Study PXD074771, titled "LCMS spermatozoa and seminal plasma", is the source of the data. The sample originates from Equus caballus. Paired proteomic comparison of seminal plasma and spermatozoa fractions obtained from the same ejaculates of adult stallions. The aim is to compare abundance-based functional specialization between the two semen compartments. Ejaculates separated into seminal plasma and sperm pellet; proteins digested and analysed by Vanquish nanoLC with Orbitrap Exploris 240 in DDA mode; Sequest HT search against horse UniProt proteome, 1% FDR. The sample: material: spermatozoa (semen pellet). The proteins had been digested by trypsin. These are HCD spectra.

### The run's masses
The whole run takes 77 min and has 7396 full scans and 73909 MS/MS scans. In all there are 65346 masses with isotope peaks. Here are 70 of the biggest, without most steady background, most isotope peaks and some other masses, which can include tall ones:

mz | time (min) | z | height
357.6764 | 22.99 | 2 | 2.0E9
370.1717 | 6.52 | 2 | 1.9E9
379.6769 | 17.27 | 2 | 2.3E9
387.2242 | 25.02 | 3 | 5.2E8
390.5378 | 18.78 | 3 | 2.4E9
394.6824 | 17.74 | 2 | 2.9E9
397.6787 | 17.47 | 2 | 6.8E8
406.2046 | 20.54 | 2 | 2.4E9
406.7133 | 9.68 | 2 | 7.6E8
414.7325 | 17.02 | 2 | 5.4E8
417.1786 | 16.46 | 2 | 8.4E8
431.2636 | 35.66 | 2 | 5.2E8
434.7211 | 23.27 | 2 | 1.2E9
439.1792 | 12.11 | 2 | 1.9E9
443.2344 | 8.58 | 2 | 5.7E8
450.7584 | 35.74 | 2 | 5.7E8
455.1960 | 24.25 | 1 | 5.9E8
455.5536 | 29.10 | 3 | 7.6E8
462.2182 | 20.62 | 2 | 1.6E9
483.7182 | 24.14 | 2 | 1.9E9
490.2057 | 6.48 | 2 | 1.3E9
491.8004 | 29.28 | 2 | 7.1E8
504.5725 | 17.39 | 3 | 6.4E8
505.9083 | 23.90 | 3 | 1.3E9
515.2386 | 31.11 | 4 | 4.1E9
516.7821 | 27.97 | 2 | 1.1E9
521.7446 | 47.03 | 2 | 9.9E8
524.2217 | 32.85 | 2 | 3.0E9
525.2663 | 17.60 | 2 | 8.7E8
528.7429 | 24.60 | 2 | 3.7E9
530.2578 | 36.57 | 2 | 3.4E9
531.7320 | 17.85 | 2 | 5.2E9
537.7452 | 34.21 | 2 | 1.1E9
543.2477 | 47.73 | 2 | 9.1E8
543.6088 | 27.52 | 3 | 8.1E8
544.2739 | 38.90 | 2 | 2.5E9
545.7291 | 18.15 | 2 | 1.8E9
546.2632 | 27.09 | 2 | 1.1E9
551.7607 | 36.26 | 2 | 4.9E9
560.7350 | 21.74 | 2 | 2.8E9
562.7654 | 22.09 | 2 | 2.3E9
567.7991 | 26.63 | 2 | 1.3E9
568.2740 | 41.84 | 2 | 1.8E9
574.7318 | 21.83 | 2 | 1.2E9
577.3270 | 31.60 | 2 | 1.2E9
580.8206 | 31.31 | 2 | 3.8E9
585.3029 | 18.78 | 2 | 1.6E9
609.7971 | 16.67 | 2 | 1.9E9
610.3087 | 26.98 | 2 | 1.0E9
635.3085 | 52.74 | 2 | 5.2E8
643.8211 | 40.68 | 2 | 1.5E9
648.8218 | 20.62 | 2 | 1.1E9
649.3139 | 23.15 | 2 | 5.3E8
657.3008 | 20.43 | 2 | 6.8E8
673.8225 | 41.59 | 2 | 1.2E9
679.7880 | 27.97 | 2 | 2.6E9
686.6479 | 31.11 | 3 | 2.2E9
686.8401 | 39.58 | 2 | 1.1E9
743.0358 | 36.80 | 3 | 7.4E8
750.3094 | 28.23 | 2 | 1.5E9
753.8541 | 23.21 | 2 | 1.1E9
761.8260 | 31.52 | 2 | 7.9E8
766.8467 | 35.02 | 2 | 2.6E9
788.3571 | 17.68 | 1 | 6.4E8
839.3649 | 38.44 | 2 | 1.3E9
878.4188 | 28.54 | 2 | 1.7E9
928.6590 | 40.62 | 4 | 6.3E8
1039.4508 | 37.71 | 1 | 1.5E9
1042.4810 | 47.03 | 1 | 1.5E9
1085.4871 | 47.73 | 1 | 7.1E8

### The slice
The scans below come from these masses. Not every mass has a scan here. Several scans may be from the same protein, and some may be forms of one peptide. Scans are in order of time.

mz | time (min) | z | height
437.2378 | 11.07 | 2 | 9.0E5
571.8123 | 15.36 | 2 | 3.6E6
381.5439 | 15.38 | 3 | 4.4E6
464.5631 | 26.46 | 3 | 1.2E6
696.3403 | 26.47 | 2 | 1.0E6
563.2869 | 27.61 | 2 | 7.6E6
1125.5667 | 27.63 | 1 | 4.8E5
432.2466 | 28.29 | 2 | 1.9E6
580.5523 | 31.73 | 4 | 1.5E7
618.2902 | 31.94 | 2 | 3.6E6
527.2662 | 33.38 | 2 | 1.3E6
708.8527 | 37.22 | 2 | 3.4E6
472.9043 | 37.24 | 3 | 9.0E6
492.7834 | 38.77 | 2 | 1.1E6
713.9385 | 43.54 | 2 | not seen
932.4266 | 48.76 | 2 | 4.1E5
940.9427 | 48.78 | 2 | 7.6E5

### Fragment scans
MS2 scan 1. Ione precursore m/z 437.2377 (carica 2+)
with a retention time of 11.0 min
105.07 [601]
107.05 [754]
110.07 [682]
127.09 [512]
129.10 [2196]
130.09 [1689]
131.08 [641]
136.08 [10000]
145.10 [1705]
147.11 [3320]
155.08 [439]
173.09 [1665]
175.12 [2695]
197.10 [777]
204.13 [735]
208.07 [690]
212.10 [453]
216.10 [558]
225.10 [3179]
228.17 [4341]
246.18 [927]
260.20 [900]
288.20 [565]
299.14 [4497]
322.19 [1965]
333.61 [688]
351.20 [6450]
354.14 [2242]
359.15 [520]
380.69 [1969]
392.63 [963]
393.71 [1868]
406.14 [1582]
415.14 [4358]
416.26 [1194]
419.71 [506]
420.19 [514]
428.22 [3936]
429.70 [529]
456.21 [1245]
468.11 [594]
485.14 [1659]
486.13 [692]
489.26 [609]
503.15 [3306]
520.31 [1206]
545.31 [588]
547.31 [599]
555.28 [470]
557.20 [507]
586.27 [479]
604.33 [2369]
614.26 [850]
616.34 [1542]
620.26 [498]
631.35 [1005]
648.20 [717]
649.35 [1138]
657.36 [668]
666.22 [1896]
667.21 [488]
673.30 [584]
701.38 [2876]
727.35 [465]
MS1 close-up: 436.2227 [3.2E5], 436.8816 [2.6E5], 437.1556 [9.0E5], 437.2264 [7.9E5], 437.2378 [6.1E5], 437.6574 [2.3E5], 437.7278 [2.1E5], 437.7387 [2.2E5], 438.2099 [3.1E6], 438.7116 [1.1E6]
Best hit: ATPGATEVK
Est. probability: 0.98
Other candidates: none found
Source protein: Tissue alpha-L-fucosidase (FUCA2, A0A9L0RV42)
Peak labels: 147.11 [y1] | 246.18 [y2] | 547.31 [y5] | 604.33 [y6] | 701.38 [y7] | 351.20 [y7++] | 173.09 [b2] | 129.10 [y1-H2O] | 130.09 [y1-NH3] | 155.08 [b2-H2O] | 145.10 [a2] | 359.15 [GATE internal] | 456.21 [PGATE internal] | 555.28 [PGATEV internal]

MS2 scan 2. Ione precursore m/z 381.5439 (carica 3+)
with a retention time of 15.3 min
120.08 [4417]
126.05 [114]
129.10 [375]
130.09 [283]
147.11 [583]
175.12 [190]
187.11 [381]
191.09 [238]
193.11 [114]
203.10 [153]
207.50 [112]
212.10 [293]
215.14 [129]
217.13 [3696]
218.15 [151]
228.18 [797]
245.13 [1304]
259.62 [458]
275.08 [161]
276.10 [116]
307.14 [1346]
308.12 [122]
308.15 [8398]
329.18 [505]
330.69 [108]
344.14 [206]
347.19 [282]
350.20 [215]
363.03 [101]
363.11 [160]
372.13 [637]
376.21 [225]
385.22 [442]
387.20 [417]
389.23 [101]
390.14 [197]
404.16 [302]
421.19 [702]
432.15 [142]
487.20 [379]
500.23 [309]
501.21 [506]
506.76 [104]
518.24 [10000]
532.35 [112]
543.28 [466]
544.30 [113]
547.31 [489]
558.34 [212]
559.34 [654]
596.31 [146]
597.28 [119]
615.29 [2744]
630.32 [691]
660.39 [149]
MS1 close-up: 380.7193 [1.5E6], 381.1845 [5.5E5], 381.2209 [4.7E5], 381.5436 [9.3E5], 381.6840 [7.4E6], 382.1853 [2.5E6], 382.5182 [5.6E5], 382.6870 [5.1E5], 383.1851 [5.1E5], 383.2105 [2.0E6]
Best hit: IRDPNSLEAK
Est. probability: 0.90
Other candidates: none found
Source protein: Matrix metallopeptidase 7 (MMP7, A0A9L0T9Q1)
Peak labels: 147.11 [y1] | 218.15 [y2] | 347.19 [y3] | 547.31 [y5] | 385.22 [b3] | 193.11 [b3++] | 596.31 [b5] | 129.10 [y1-H2O] | 130.09 [y1-NH3] | 329.18 [y3-H2O] | 506.76 [y9-NH3++]

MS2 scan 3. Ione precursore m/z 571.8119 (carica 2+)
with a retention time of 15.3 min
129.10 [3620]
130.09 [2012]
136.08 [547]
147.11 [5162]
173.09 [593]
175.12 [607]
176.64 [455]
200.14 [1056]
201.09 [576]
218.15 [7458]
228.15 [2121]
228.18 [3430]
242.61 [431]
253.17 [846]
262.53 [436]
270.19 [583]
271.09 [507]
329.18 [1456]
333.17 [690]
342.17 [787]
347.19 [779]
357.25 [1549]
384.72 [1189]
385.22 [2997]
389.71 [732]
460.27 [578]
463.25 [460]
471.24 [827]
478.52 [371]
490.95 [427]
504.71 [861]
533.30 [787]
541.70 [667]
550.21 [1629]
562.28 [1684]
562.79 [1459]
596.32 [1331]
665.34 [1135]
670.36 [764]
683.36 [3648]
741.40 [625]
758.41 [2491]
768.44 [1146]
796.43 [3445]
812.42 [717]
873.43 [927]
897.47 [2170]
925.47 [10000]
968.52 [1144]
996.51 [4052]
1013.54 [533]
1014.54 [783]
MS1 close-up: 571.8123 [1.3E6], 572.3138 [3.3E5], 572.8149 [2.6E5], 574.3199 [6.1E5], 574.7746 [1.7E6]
Same neutral mass as scan 2, at another charge and at about the same time. The peaks in common include that scan's b3, b5, y1, y2 and y3.
Best hit: IRDPNSLEAK
Est. probability: 0.99
Other candidates: none found
Source protein: Matrix metallopeptidase 7 (MMP7, A0A9L0T9Q1)
Peak labels: 147.11 [y1] | 218.15 [y2] | 347.19 [y3] | 460.27 [y4] | 758.41 [y7] | 873.43 [y8] | 270.19 [b2] | 385.22 [b3] | 596.32 [b5] | 683.36 [b6] | 342.17 [b6++] | 796.43 [b7] | 925.47 [b8] | 996.51 [b9] | 129.10 [y1-H2O] | 130.09 [y1-NH3] | 200.14 [y2-H2O] | 329.18 [y3-H2O] | 253.17 [b2-NH3] | 665.34 [b6-H2O] | 333.17 [b6-H2O++] | 389.71 [b7-H2O++] | 768.44 [a7] | 968.52 [a9] | 173.09 [EA-CO internal] | 201.09 [EA internal]

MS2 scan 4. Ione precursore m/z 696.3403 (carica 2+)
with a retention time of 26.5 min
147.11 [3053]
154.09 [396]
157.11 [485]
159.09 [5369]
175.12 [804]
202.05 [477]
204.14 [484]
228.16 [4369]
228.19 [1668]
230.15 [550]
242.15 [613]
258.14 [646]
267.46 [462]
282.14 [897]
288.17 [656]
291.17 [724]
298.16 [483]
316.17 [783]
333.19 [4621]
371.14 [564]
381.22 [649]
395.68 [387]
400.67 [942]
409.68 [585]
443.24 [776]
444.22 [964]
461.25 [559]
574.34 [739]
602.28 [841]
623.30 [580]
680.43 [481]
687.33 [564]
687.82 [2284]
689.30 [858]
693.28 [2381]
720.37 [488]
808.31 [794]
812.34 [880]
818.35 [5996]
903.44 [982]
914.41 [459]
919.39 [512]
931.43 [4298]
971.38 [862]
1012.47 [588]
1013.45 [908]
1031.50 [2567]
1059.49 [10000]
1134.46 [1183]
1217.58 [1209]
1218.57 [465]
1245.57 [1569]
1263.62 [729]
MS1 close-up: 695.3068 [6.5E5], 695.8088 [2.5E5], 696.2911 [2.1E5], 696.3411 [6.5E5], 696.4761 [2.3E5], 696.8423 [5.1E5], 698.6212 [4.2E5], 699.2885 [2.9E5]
Best hit: REAGGMSELQWK
Est. probability: 0.99
Other candidates: none found
Source protein: Matrix metallopeptidase 7 (MMP7, A0A9L0T9Q1)
Peak labels: 147.11 [y1] | 333.19 [y2] | 461.25 [y3] | 574.34 [y4] | 602.28 [b6] | 689.30 [b7] | 818.35 [b8] | 409.68 [b8++] | 931.43 [b9] | 1059.49 [b10] | 1245.57 [b11] | 623.30 [b11++] | 316.17 [y2-NH3] | 443.24 [y3-H2O] | 444.22 [y3-NH3] | 903.44 [y7-H2O] | 1217.58 [y11-H2O] | 1218.57 [y11-NH3] | 400.67 [b8-H2O++] | 914.41 [b9-NH3] | 1031.50 [a10] | 687.33 [parent-H2O++] | 687.82 [parent-NH3++] | 242.15 [LQ internal] | 159.09 [imm W]

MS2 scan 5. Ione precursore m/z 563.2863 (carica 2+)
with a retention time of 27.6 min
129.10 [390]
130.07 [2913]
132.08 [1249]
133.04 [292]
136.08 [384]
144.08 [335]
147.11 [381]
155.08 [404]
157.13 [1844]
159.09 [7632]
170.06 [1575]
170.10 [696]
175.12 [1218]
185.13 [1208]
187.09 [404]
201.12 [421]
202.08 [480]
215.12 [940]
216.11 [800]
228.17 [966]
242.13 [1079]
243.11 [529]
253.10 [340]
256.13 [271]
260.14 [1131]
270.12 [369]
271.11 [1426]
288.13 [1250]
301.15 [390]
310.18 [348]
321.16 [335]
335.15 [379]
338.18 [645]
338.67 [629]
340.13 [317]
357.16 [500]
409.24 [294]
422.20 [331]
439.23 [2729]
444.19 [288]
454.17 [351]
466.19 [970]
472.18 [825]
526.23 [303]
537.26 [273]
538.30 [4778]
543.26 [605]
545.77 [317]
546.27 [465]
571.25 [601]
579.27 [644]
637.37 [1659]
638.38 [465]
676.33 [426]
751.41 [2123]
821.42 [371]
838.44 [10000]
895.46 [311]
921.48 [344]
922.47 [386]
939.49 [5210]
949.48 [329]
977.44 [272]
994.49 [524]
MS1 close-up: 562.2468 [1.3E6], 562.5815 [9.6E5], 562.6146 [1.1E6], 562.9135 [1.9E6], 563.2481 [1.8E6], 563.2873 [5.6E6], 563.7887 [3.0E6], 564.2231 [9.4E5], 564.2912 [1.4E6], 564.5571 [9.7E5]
Best hit: WTSNVVTYR
Est. probability: 0.99
Other candidates: none found
Source protein: Matrix metallopeptidase 7 (MMP7, A0A9L0T9Q1)
Peak labels: 175.12 [y1] | 338.18 [y2] | 439.23 [y3] | 538.30 [y4] | 637.37 [y5] | 751.41 [y6] | 838.44 [y7] | 939.49 [y8] | 288.13 [b2] | 321.16 [y2-NH3] | 422.20 [y3-NH3] | 821.42 [y7-NH3] | 921.48 [y8-H2O] | 270.12 [b2-H2O] | 357.16 [b3-H2O] | 472.18 [b4-NH3] | 571.25 [b5-NH3] | 260.14 [a2] | 201.12 [VT internal] | 202.08 [SN internal] | 301.15 [SNV internal] | 136.08 [imm Y] | 159.09 [imm W]

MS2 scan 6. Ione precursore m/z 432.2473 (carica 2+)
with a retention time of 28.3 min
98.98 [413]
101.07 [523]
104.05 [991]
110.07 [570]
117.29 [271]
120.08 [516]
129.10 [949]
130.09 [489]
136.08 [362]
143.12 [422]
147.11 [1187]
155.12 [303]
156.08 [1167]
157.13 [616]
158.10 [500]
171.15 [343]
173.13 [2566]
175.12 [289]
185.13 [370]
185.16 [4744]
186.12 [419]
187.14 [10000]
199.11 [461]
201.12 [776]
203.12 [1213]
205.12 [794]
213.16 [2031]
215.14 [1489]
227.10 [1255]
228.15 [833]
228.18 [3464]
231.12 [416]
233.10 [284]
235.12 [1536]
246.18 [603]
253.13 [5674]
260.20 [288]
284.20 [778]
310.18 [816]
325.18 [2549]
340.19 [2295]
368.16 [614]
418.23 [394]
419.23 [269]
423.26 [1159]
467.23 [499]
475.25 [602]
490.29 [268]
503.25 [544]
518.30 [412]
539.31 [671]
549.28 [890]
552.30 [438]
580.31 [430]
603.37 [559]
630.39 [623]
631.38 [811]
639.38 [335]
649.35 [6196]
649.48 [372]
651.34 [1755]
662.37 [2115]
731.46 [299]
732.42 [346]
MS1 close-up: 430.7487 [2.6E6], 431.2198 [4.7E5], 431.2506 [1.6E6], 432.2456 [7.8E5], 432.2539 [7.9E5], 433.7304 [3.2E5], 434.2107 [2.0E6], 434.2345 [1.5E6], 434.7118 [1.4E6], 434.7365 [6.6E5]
Best hit: TLPELYK
Est. probability: 0.98
Other candidates: none found
Source protein: Tissue alpha-L-fucosidase (FUCA2, A0A9L0RV42)
Peak labels: 147.11 [y1] | 310.18 [y2] | 423.26 [y3] | 552.30 [y4] | 649.35 [y5] | 325.18 [y5++] | 215.14 [b2] | 129.10 [y1-H2O] | 130.09 [y1-NH3] | 187.14 [a2] | 284.20 [a3] | 340.19 [LPE internal] | 503.25 [PELY internal] | 136.08 [imm Y]

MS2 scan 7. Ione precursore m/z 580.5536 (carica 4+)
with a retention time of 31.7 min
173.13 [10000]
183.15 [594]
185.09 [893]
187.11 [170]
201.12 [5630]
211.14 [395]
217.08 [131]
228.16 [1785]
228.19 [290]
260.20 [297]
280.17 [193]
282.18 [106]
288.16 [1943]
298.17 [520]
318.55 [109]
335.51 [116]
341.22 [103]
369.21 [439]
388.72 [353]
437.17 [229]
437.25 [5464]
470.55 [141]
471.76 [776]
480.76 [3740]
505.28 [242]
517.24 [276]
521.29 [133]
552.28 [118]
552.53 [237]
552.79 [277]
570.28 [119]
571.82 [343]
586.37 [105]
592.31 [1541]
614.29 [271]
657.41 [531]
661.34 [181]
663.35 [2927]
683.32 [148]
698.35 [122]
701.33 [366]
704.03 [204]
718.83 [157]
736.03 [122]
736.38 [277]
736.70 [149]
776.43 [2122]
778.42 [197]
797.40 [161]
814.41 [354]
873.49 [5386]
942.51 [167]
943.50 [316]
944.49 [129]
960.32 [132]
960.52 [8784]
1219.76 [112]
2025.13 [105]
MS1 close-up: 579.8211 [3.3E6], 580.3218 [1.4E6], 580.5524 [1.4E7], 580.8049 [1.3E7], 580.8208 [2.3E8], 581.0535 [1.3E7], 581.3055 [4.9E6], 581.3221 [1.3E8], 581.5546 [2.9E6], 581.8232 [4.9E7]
Best hit: unidentified
Seems to contain ions of: TVSPLASNMLK, 2+, precursor 580.82. Ions: 201.12 [b2] | 260.20 [y2] | 288.16 [b3] | 505.28 [y4] | 592.31 [y5] | 663.35 [y6] | 776.43 [y7] | 873.49 [y8] | 960.52 [y9]

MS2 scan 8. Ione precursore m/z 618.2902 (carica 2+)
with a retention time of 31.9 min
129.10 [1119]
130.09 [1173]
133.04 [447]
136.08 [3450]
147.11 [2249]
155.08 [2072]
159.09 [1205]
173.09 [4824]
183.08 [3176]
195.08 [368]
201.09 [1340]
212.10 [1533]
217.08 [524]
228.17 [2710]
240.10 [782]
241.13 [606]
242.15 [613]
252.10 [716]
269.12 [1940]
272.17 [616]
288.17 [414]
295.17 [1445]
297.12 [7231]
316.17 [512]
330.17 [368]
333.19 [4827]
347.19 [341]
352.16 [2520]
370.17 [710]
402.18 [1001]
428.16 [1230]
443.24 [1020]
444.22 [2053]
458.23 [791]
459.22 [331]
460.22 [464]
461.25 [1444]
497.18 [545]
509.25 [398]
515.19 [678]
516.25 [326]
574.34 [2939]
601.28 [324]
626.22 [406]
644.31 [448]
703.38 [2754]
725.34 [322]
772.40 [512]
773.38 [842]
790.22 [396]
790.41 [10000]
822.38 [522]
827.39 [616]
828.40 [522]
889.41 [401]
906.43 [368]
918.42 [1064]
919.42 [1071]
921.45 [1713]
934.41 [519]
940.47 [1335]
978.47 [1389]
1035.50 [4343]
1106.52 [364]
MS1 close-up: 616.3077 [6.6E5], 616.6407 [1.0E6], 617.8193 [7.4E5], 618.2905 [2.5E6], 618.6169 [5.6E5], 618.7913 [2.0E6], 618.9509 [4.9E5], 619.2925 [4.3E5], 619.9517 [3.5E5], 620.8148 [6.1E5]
Compared with scan 4, the neutral mass is about 156.10 Da lighter. Shared peaks include scan 4's y1, y2, y3 and y4.
Best hit: EAGGMSELQWK
Est. probability: 0.99
Other candidates: none found
Source protein: Matrix metallopeptidase 7 (MMP7, A0A9L0T9Q1)
Peak labels: 147.11 [y1] | 333.19 [y2] | 461.25 [y3] | 574.34 [y4] | 703.38 [y5] | 790.41 [y6] | 921.45 [y7] | 978.47 [y8] | 1035.50 [y9] | 201.09 [b2] | 129.10 [y1-H2O] | 130.09 [y1-NH3] | 316.17 [y2-NH3] | 443.24 [y3-H2O] | 444.22 [y3-NH3] | 772.40 [y6-H2O] | 773.38 [y6-NH3] | 509.25 [y9-H2O++] | 183.08 [b2-H2O] | 240.10 [b3-H2O] | 297.12 [b4-H2O] | 428.16 [b5-H2O] | 515.19 [b6-H2O] | 173.09 [a2] | 217.08 [SE internal] | 242.15 [LQ internal] | 330.17 [SEL internal] | 458.23 [SELQ internal] | 159.09 [imm W]

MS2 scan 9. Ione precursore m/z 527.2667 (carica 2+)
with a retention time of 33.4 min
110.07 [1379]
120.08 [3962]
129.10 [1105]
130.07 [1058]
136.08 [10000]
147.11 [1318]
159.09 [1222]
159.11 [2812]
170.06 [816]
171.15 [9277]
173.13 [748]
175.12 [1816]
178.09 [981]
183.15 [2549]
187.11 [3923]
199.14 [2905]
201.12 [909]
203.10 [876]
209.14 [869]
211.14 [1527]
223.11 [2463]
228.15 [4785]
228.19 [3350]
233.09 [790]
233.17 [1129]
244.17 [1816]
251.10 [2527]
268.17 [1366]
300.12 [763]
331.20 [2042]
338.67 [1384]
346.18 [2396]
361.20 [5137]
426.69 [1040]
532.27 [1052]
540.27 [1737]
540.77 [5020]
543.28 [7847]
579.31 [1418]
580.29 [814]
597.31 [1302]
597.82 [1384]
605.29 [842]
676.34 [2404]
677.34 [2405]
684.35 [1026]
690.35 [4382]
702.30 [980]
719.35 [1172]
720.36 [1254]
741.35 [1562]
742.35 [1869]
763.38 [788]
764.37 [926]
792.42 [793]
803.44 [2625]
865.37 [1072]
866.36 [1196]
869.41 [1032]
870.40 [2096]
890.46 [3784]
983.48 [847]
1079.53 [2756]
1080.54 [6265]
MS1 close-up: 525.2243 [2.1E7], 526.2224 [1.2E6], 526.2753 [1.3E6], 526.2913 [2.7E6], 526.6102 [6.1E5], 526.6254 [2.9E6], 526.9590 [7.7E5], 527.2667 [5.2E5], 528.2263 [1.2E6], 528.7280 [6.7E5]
Best hit: YSLFPDSPK
Est. probability: 0.99
Other candidates: none found
Source protein: Matrix metallopeptidase 7 (MMP7, A0A9L0T9Q1)
Peak labels: 147.11 [y1] | 244.17 [y2] | 331.20 [y3] | 543.28 [y5] | 690.35 [y6] | 803.44 [y7] | 890.46 [y8] | 251.10 [b2] | 129.10 [y1-H2O] | 233.09 [b2-H2O] | 346.18 [b3-H2O] | 223.11 [a2] | 300.12 [PDS internal] | 120.08 [imm F] | 136.08 [imm Y]

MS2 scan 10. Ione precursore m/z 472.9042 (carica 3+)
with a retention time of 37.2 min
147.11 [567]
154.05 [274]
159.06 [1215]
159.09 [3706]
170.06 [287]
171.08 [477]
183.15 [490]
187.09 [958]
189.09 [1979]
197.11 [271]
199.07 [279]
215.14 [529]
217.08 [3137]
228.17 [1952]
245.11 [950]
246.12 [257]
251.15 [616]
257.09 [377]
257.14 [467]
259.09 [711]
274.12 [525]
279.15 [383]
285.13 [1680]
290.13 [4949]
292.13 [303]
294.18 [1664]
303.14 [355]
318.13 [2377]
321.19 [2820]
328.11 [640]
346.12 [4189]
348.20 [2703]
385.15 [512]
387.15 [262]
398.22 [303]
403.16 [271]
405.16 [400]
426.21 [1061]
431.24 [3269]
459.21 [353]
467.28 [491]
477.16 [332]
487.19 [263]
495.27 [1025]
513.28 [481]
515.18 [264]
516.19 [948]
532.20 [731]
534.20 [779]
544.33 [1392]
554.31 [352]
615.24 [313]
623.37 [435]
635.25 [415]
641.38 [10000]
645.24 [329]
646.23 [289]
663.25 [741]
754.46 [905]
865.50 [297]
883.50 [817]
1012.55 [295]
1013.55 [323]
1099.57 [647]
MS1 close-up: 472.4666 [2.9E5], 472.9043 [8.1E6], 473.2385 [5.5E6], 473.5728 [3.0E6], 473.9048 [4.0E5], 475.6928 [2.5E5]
Best hit: MWSEEIPLHFK
Est. probability: 0.99
Other candidates: none found
Source protein: Matrix metallopeptidase 7 (MMP7, A0A9L0T9Q1)
Peak labels: 147.11 [y1] | 294.18 [y2] | 431.24 [y3] | 544.33 [y4] | 641.38 [y5] | 321.19 [y5++] | 754.46 [y6] | 883.50 [y7] | 1012.55 [y8] | 1099.57 [y9] | 318.13 [b2] | 405.16 [b3] | 534.20 [b4] | 663.25 [b5] | 865.50 [y7-H2O] | 387.15 [b3-H2O] | 516.19 [b4-H2O] | 645.24 [b5-H2O] | 290.13 [a2] | 635.25 [a5] | 189.09 [SE-CO internal] | 199.07 [SE-H2O internal] | 217.08 [SE internal] | 251.15 [LH internal] | 257.14 [HF-CO internal] | 259.09 [EE internal] | 274.12 [WS internal] | 285.13 [HF internal] | 328.11 [SEE-H2O internal] | 346.12 [SEE internal] | 348.20 [PLH internal] | 385.15 [WSE-H2O internal] | 398.22 [LHF internal] | 403.16 [WSE internal] | 459.21 [SEEI internal] | 495.27 [PLHF internal] | 532.20 [WSEE internal] | 159.09 [imm W] | 1013.55 [y8 13C]

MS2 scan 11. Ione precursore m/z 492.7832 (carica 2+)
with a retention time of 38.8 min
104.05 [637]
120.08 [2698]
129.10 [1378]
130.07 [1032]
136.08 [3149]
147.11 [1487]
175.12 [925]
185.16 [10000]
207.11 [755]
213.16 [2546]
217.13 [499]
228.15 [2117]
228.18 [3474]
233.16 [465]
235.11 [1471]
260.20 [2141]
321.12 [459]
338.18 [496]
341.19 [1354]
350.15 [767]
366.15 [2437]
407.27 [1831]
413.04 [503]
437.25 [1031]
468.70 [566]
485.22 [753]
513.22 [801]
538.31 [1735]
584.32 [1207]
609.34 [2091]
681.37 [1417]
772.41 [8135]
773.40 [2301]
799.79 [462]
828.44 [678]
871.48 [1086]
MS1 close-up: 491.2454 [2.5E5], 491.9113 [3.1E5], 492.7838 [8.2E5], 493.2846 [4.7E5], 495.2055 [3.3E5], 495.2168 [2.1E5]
Best hit: LVYAMFLK
Est. probability: 0.99
Other candidates: none found
Source protein: Tissue alpha-L-fucosidase (FUCA2, A0A9L0RV42)
Peak labels: 147.11 [y1] | 260.20 [y2] | 407.27 [y3] | 538.31 [y4] | 609.34 [y5] | 772.41 [y6] | 871.48 [y7] | 213.16 [b2] | 129.10 [y1-H2O] | 185.16 [a2] | 207.11 [YA-CO internal] | 235.11 [YA internal] | 350.15 [AMF internal] | 366.15 [YAM internal] | 513.22 [YAMF internal] | 104.05 [imm M] | 120.08 [imm F] | 136.08 [imm Y]

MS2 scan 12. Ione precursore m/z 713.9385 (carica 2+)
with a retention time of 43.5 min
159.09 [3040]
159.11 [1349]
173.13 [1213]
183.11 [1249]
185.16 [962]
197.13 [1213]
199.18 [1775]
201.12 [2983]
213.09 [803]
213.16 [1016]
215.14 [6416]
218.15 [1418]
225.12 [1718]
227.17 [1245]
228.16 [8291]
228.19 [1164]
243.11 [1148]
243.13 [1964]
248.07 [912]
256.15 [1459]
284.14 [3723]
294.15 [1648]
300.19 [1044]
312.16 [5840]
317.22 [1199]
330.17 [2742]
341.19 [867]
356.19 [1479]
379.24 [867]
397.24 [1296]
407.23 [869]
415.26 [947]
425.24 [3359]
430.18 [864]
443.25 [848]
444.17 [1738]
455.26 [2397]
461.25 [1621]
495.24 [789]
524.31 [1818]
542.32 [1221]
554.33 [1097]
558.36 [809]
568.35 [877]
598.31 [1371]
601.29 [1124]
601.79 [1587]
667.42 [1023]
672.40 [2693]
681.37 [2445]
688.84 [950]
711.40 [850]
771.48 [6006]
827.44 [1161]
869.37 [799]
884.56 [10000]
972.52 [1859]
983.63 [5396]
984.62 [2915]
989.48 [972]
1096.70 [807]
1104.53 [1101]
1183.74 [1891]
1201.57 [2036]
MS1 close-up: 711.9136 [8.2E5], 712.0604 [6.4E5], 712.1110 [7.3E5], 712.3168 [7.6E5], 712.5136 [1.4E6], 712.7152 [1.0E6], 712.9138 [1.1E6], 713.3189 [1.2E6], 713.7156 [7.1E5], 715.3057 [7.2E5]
Best hit: ELSLVIVNQLVAK at M+1
Est. probability: 0.99
Other candidates: none found
Source protein: Matrix metallopeptidase 7 (MMP7, A0A9L0T9Q1)
Peak labels: 218.15 [y2] | 317.22 [y3] | 558.36 [y5] | 672.40 [y6] | 771.48 [y7] | 884.56 [y8] | 983.63 [y9] | 1096.70 [y10] | 1183.74 [y11] | 243.13 [b2] | 330.17 [b3] | 443.25 [b4] | 542.32 [b5] | 201.12 [y2-NH3] | 300.19 [y3-NH3] | 225.12 [b2-H2O] | 312.16 [b3-H2O] | 425.24 [b4-H2O] | 524.31 [b5-H2O] | 215.14 [a2] | 415.26 [a4] | 185.16 [LV-CO internal] | 213.16 [LV internal] | 356.19 [NQL internal] | 455.26 [IVNQ internal]

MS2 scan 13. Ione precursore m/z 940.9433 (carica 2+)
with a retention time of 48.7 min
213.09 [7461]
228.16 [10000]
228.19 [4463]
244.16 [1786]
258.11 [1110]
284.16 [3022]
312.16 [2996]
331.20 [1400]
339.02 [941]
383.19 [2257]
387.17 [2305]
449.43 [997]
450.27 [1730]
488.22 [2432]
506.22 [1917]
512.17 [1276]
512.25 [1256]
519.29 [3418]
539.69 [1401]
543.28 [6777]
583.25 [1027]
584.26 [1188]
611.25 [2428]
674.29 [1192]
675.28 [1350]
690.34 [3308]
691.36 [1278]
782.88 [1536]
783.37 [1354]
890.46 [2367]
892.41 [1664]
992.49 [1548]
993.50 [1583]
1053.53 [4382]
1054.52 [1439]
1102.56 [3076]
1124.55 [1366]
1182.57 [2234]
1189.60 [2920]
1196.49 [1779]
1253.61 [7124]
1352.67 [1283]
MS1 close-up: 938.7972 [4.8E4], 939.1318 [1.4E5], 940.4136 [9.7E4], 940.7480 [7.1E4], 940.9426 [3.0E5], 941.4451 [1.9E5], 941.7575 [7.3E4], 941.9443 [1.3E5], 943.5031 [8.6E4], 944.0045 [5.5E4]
Compared with scan 9, this peptide measures about 827.35 Da heavier. Shared peaks include that scan's y2, y3, y5, y6 and y8.
Best hit: C[+57.0215]GVPDVAEYSLFPDSPK
Est. probability: 0.99
Other candidates: none found
Source protein: Matrix metallopeptidase 7 (MMP7, A0A9L0T9Q1)
Peak labels: 244.16 [y2] | 331.20 [y3] | 543.28 [y5] | 690.34 [y6] | 890.46 [y8] | 1053.53 [y9] | 1182.57 [y10] | 1253.61 [y11] | 1352.67 [y12] | 782.88 [y14++] | 312.16 [VPD internal] | 383.19 [PDVA internal]

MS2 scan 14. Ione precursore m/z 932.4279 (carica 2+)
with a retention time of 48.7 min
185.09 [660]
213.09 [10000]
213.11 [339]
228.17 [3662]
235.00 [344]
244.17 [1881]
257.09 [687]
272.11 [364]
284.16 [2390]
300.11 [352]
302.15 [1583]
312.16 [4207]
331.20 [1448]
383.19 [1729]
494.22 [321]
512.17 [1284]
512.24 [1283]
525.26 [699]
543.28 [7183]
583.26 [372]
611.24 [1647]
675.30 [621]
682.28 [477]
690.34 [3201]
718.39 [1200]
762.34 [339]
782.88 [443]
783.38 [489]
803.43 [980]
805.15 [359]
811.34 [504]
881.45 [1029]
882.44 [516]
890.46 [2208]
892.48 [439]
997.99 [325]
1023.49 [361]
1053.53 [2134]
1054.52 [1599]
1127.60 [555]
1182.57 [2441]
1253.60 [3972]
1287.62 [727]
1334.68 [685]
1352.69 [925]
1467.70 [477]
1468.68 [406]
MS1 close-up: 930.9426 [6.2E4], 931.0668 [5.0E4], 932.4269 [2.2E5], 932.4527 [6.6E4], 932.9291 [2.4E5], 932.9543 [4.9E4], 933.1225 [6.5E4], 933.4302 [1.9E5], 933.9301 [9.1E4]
Against scan 13, this peptide measures about 17.03 Da lighter. Shared peaks include scan 13's y5, y6, y8, y9, y10, y11, y12 and y14++.
Best hit: C[+39.9949]GVPDVAEYSLFPDSPK
Est. probability: 0.70
Other candidates: none found
Source protein: Matrix metallopeptidase 7 (MMP7, A0A9L0T9Q1), if the peptide is right
Peak labels: 244.17 [y2] | 331.20 [y3] | 543.28 [y5] | 690.34 [y6] | 803.43 [y7] | 890.46 [y8] | 1053.53 [y9] | 1182.57 [y10] | 1253.60 [y11] | 1352.69 [y12] | 1467.70 [y13] | 782.88 [y14++] | 512.17 [b5] | 611.24 [b6] | 682.28 [b7] | 811.34 [b8] | 525.26 [y5-H2O] | 1334.68 [y12-H2O] | 272.11 [a3] | 185.09 [SP internal] | 213.09 [PD internal] | 312.16 [VPD internal] | 383.19 [PDVA internal] | 675.30 [PDVAEY internal] | 783.38 [y14++ 13C]

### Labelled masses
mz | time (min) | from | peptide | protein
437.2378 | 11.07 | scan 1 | ATPGATEVK | FUCA2
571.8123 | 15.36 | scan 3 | IRDPNSLEAK | MMP7
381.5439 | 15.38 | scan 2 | IRDPNSLEAK | MMP7
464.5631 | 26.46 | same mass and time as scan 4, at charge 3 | REAGGMSELQWK | MMP7
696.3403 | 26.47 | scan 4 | REAGGMSELQWK | MMP7
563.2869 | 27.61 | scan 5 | WTSNVVTYR | MMP7
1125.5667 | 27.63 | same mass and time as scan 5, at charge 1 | WTSNVVTYR | MMP7
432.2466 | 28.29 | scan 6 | TLPELYK | FUCA2
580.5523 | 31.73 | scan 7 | not assigned | -
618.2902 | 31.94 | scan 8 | EAGGMSELQWK | MMP7
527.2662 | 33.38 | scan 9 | YSLFPDSPK | MMP7
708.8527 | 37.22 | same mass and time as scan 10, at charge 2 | MWSEEIPLHFK | MMP7
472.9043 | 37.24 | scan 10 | MWSEEIPLHFK | MMP7
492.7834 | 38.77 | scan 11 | LVYAMFLK | FUCA2
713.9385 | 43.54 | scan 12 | ELSLVIVNQLVAK at M+1 | MMP7
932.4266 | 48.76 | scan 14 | C[+39.9949]GVPDVAEYSLFPDSPK (uncertain) | MMP7, if the peptide is right
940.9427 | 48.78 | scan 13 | C[+57.0215]GVPDVAEYSLFPDSPK | MMP7

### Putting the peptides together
- Scans 1, 6 and 11: 3 peptides of Tissue alpha-L-fucosidase (FUCA2, A0A9L0RV42). These scans cover residues 270-276, 455-462 and 476-484 of its 528 residues.
- Scans 2, 3, 4, 5, 8, 9, 10, 12 and 13: 8 peptides of Matrix metallopeptidase 7 (MMP7, A0A9L0T9Q1). These scans cover residues 22-33, 49-58, 87-112, 119-131 and 135-145 of its 267 residues. Scan 14 may belong here too.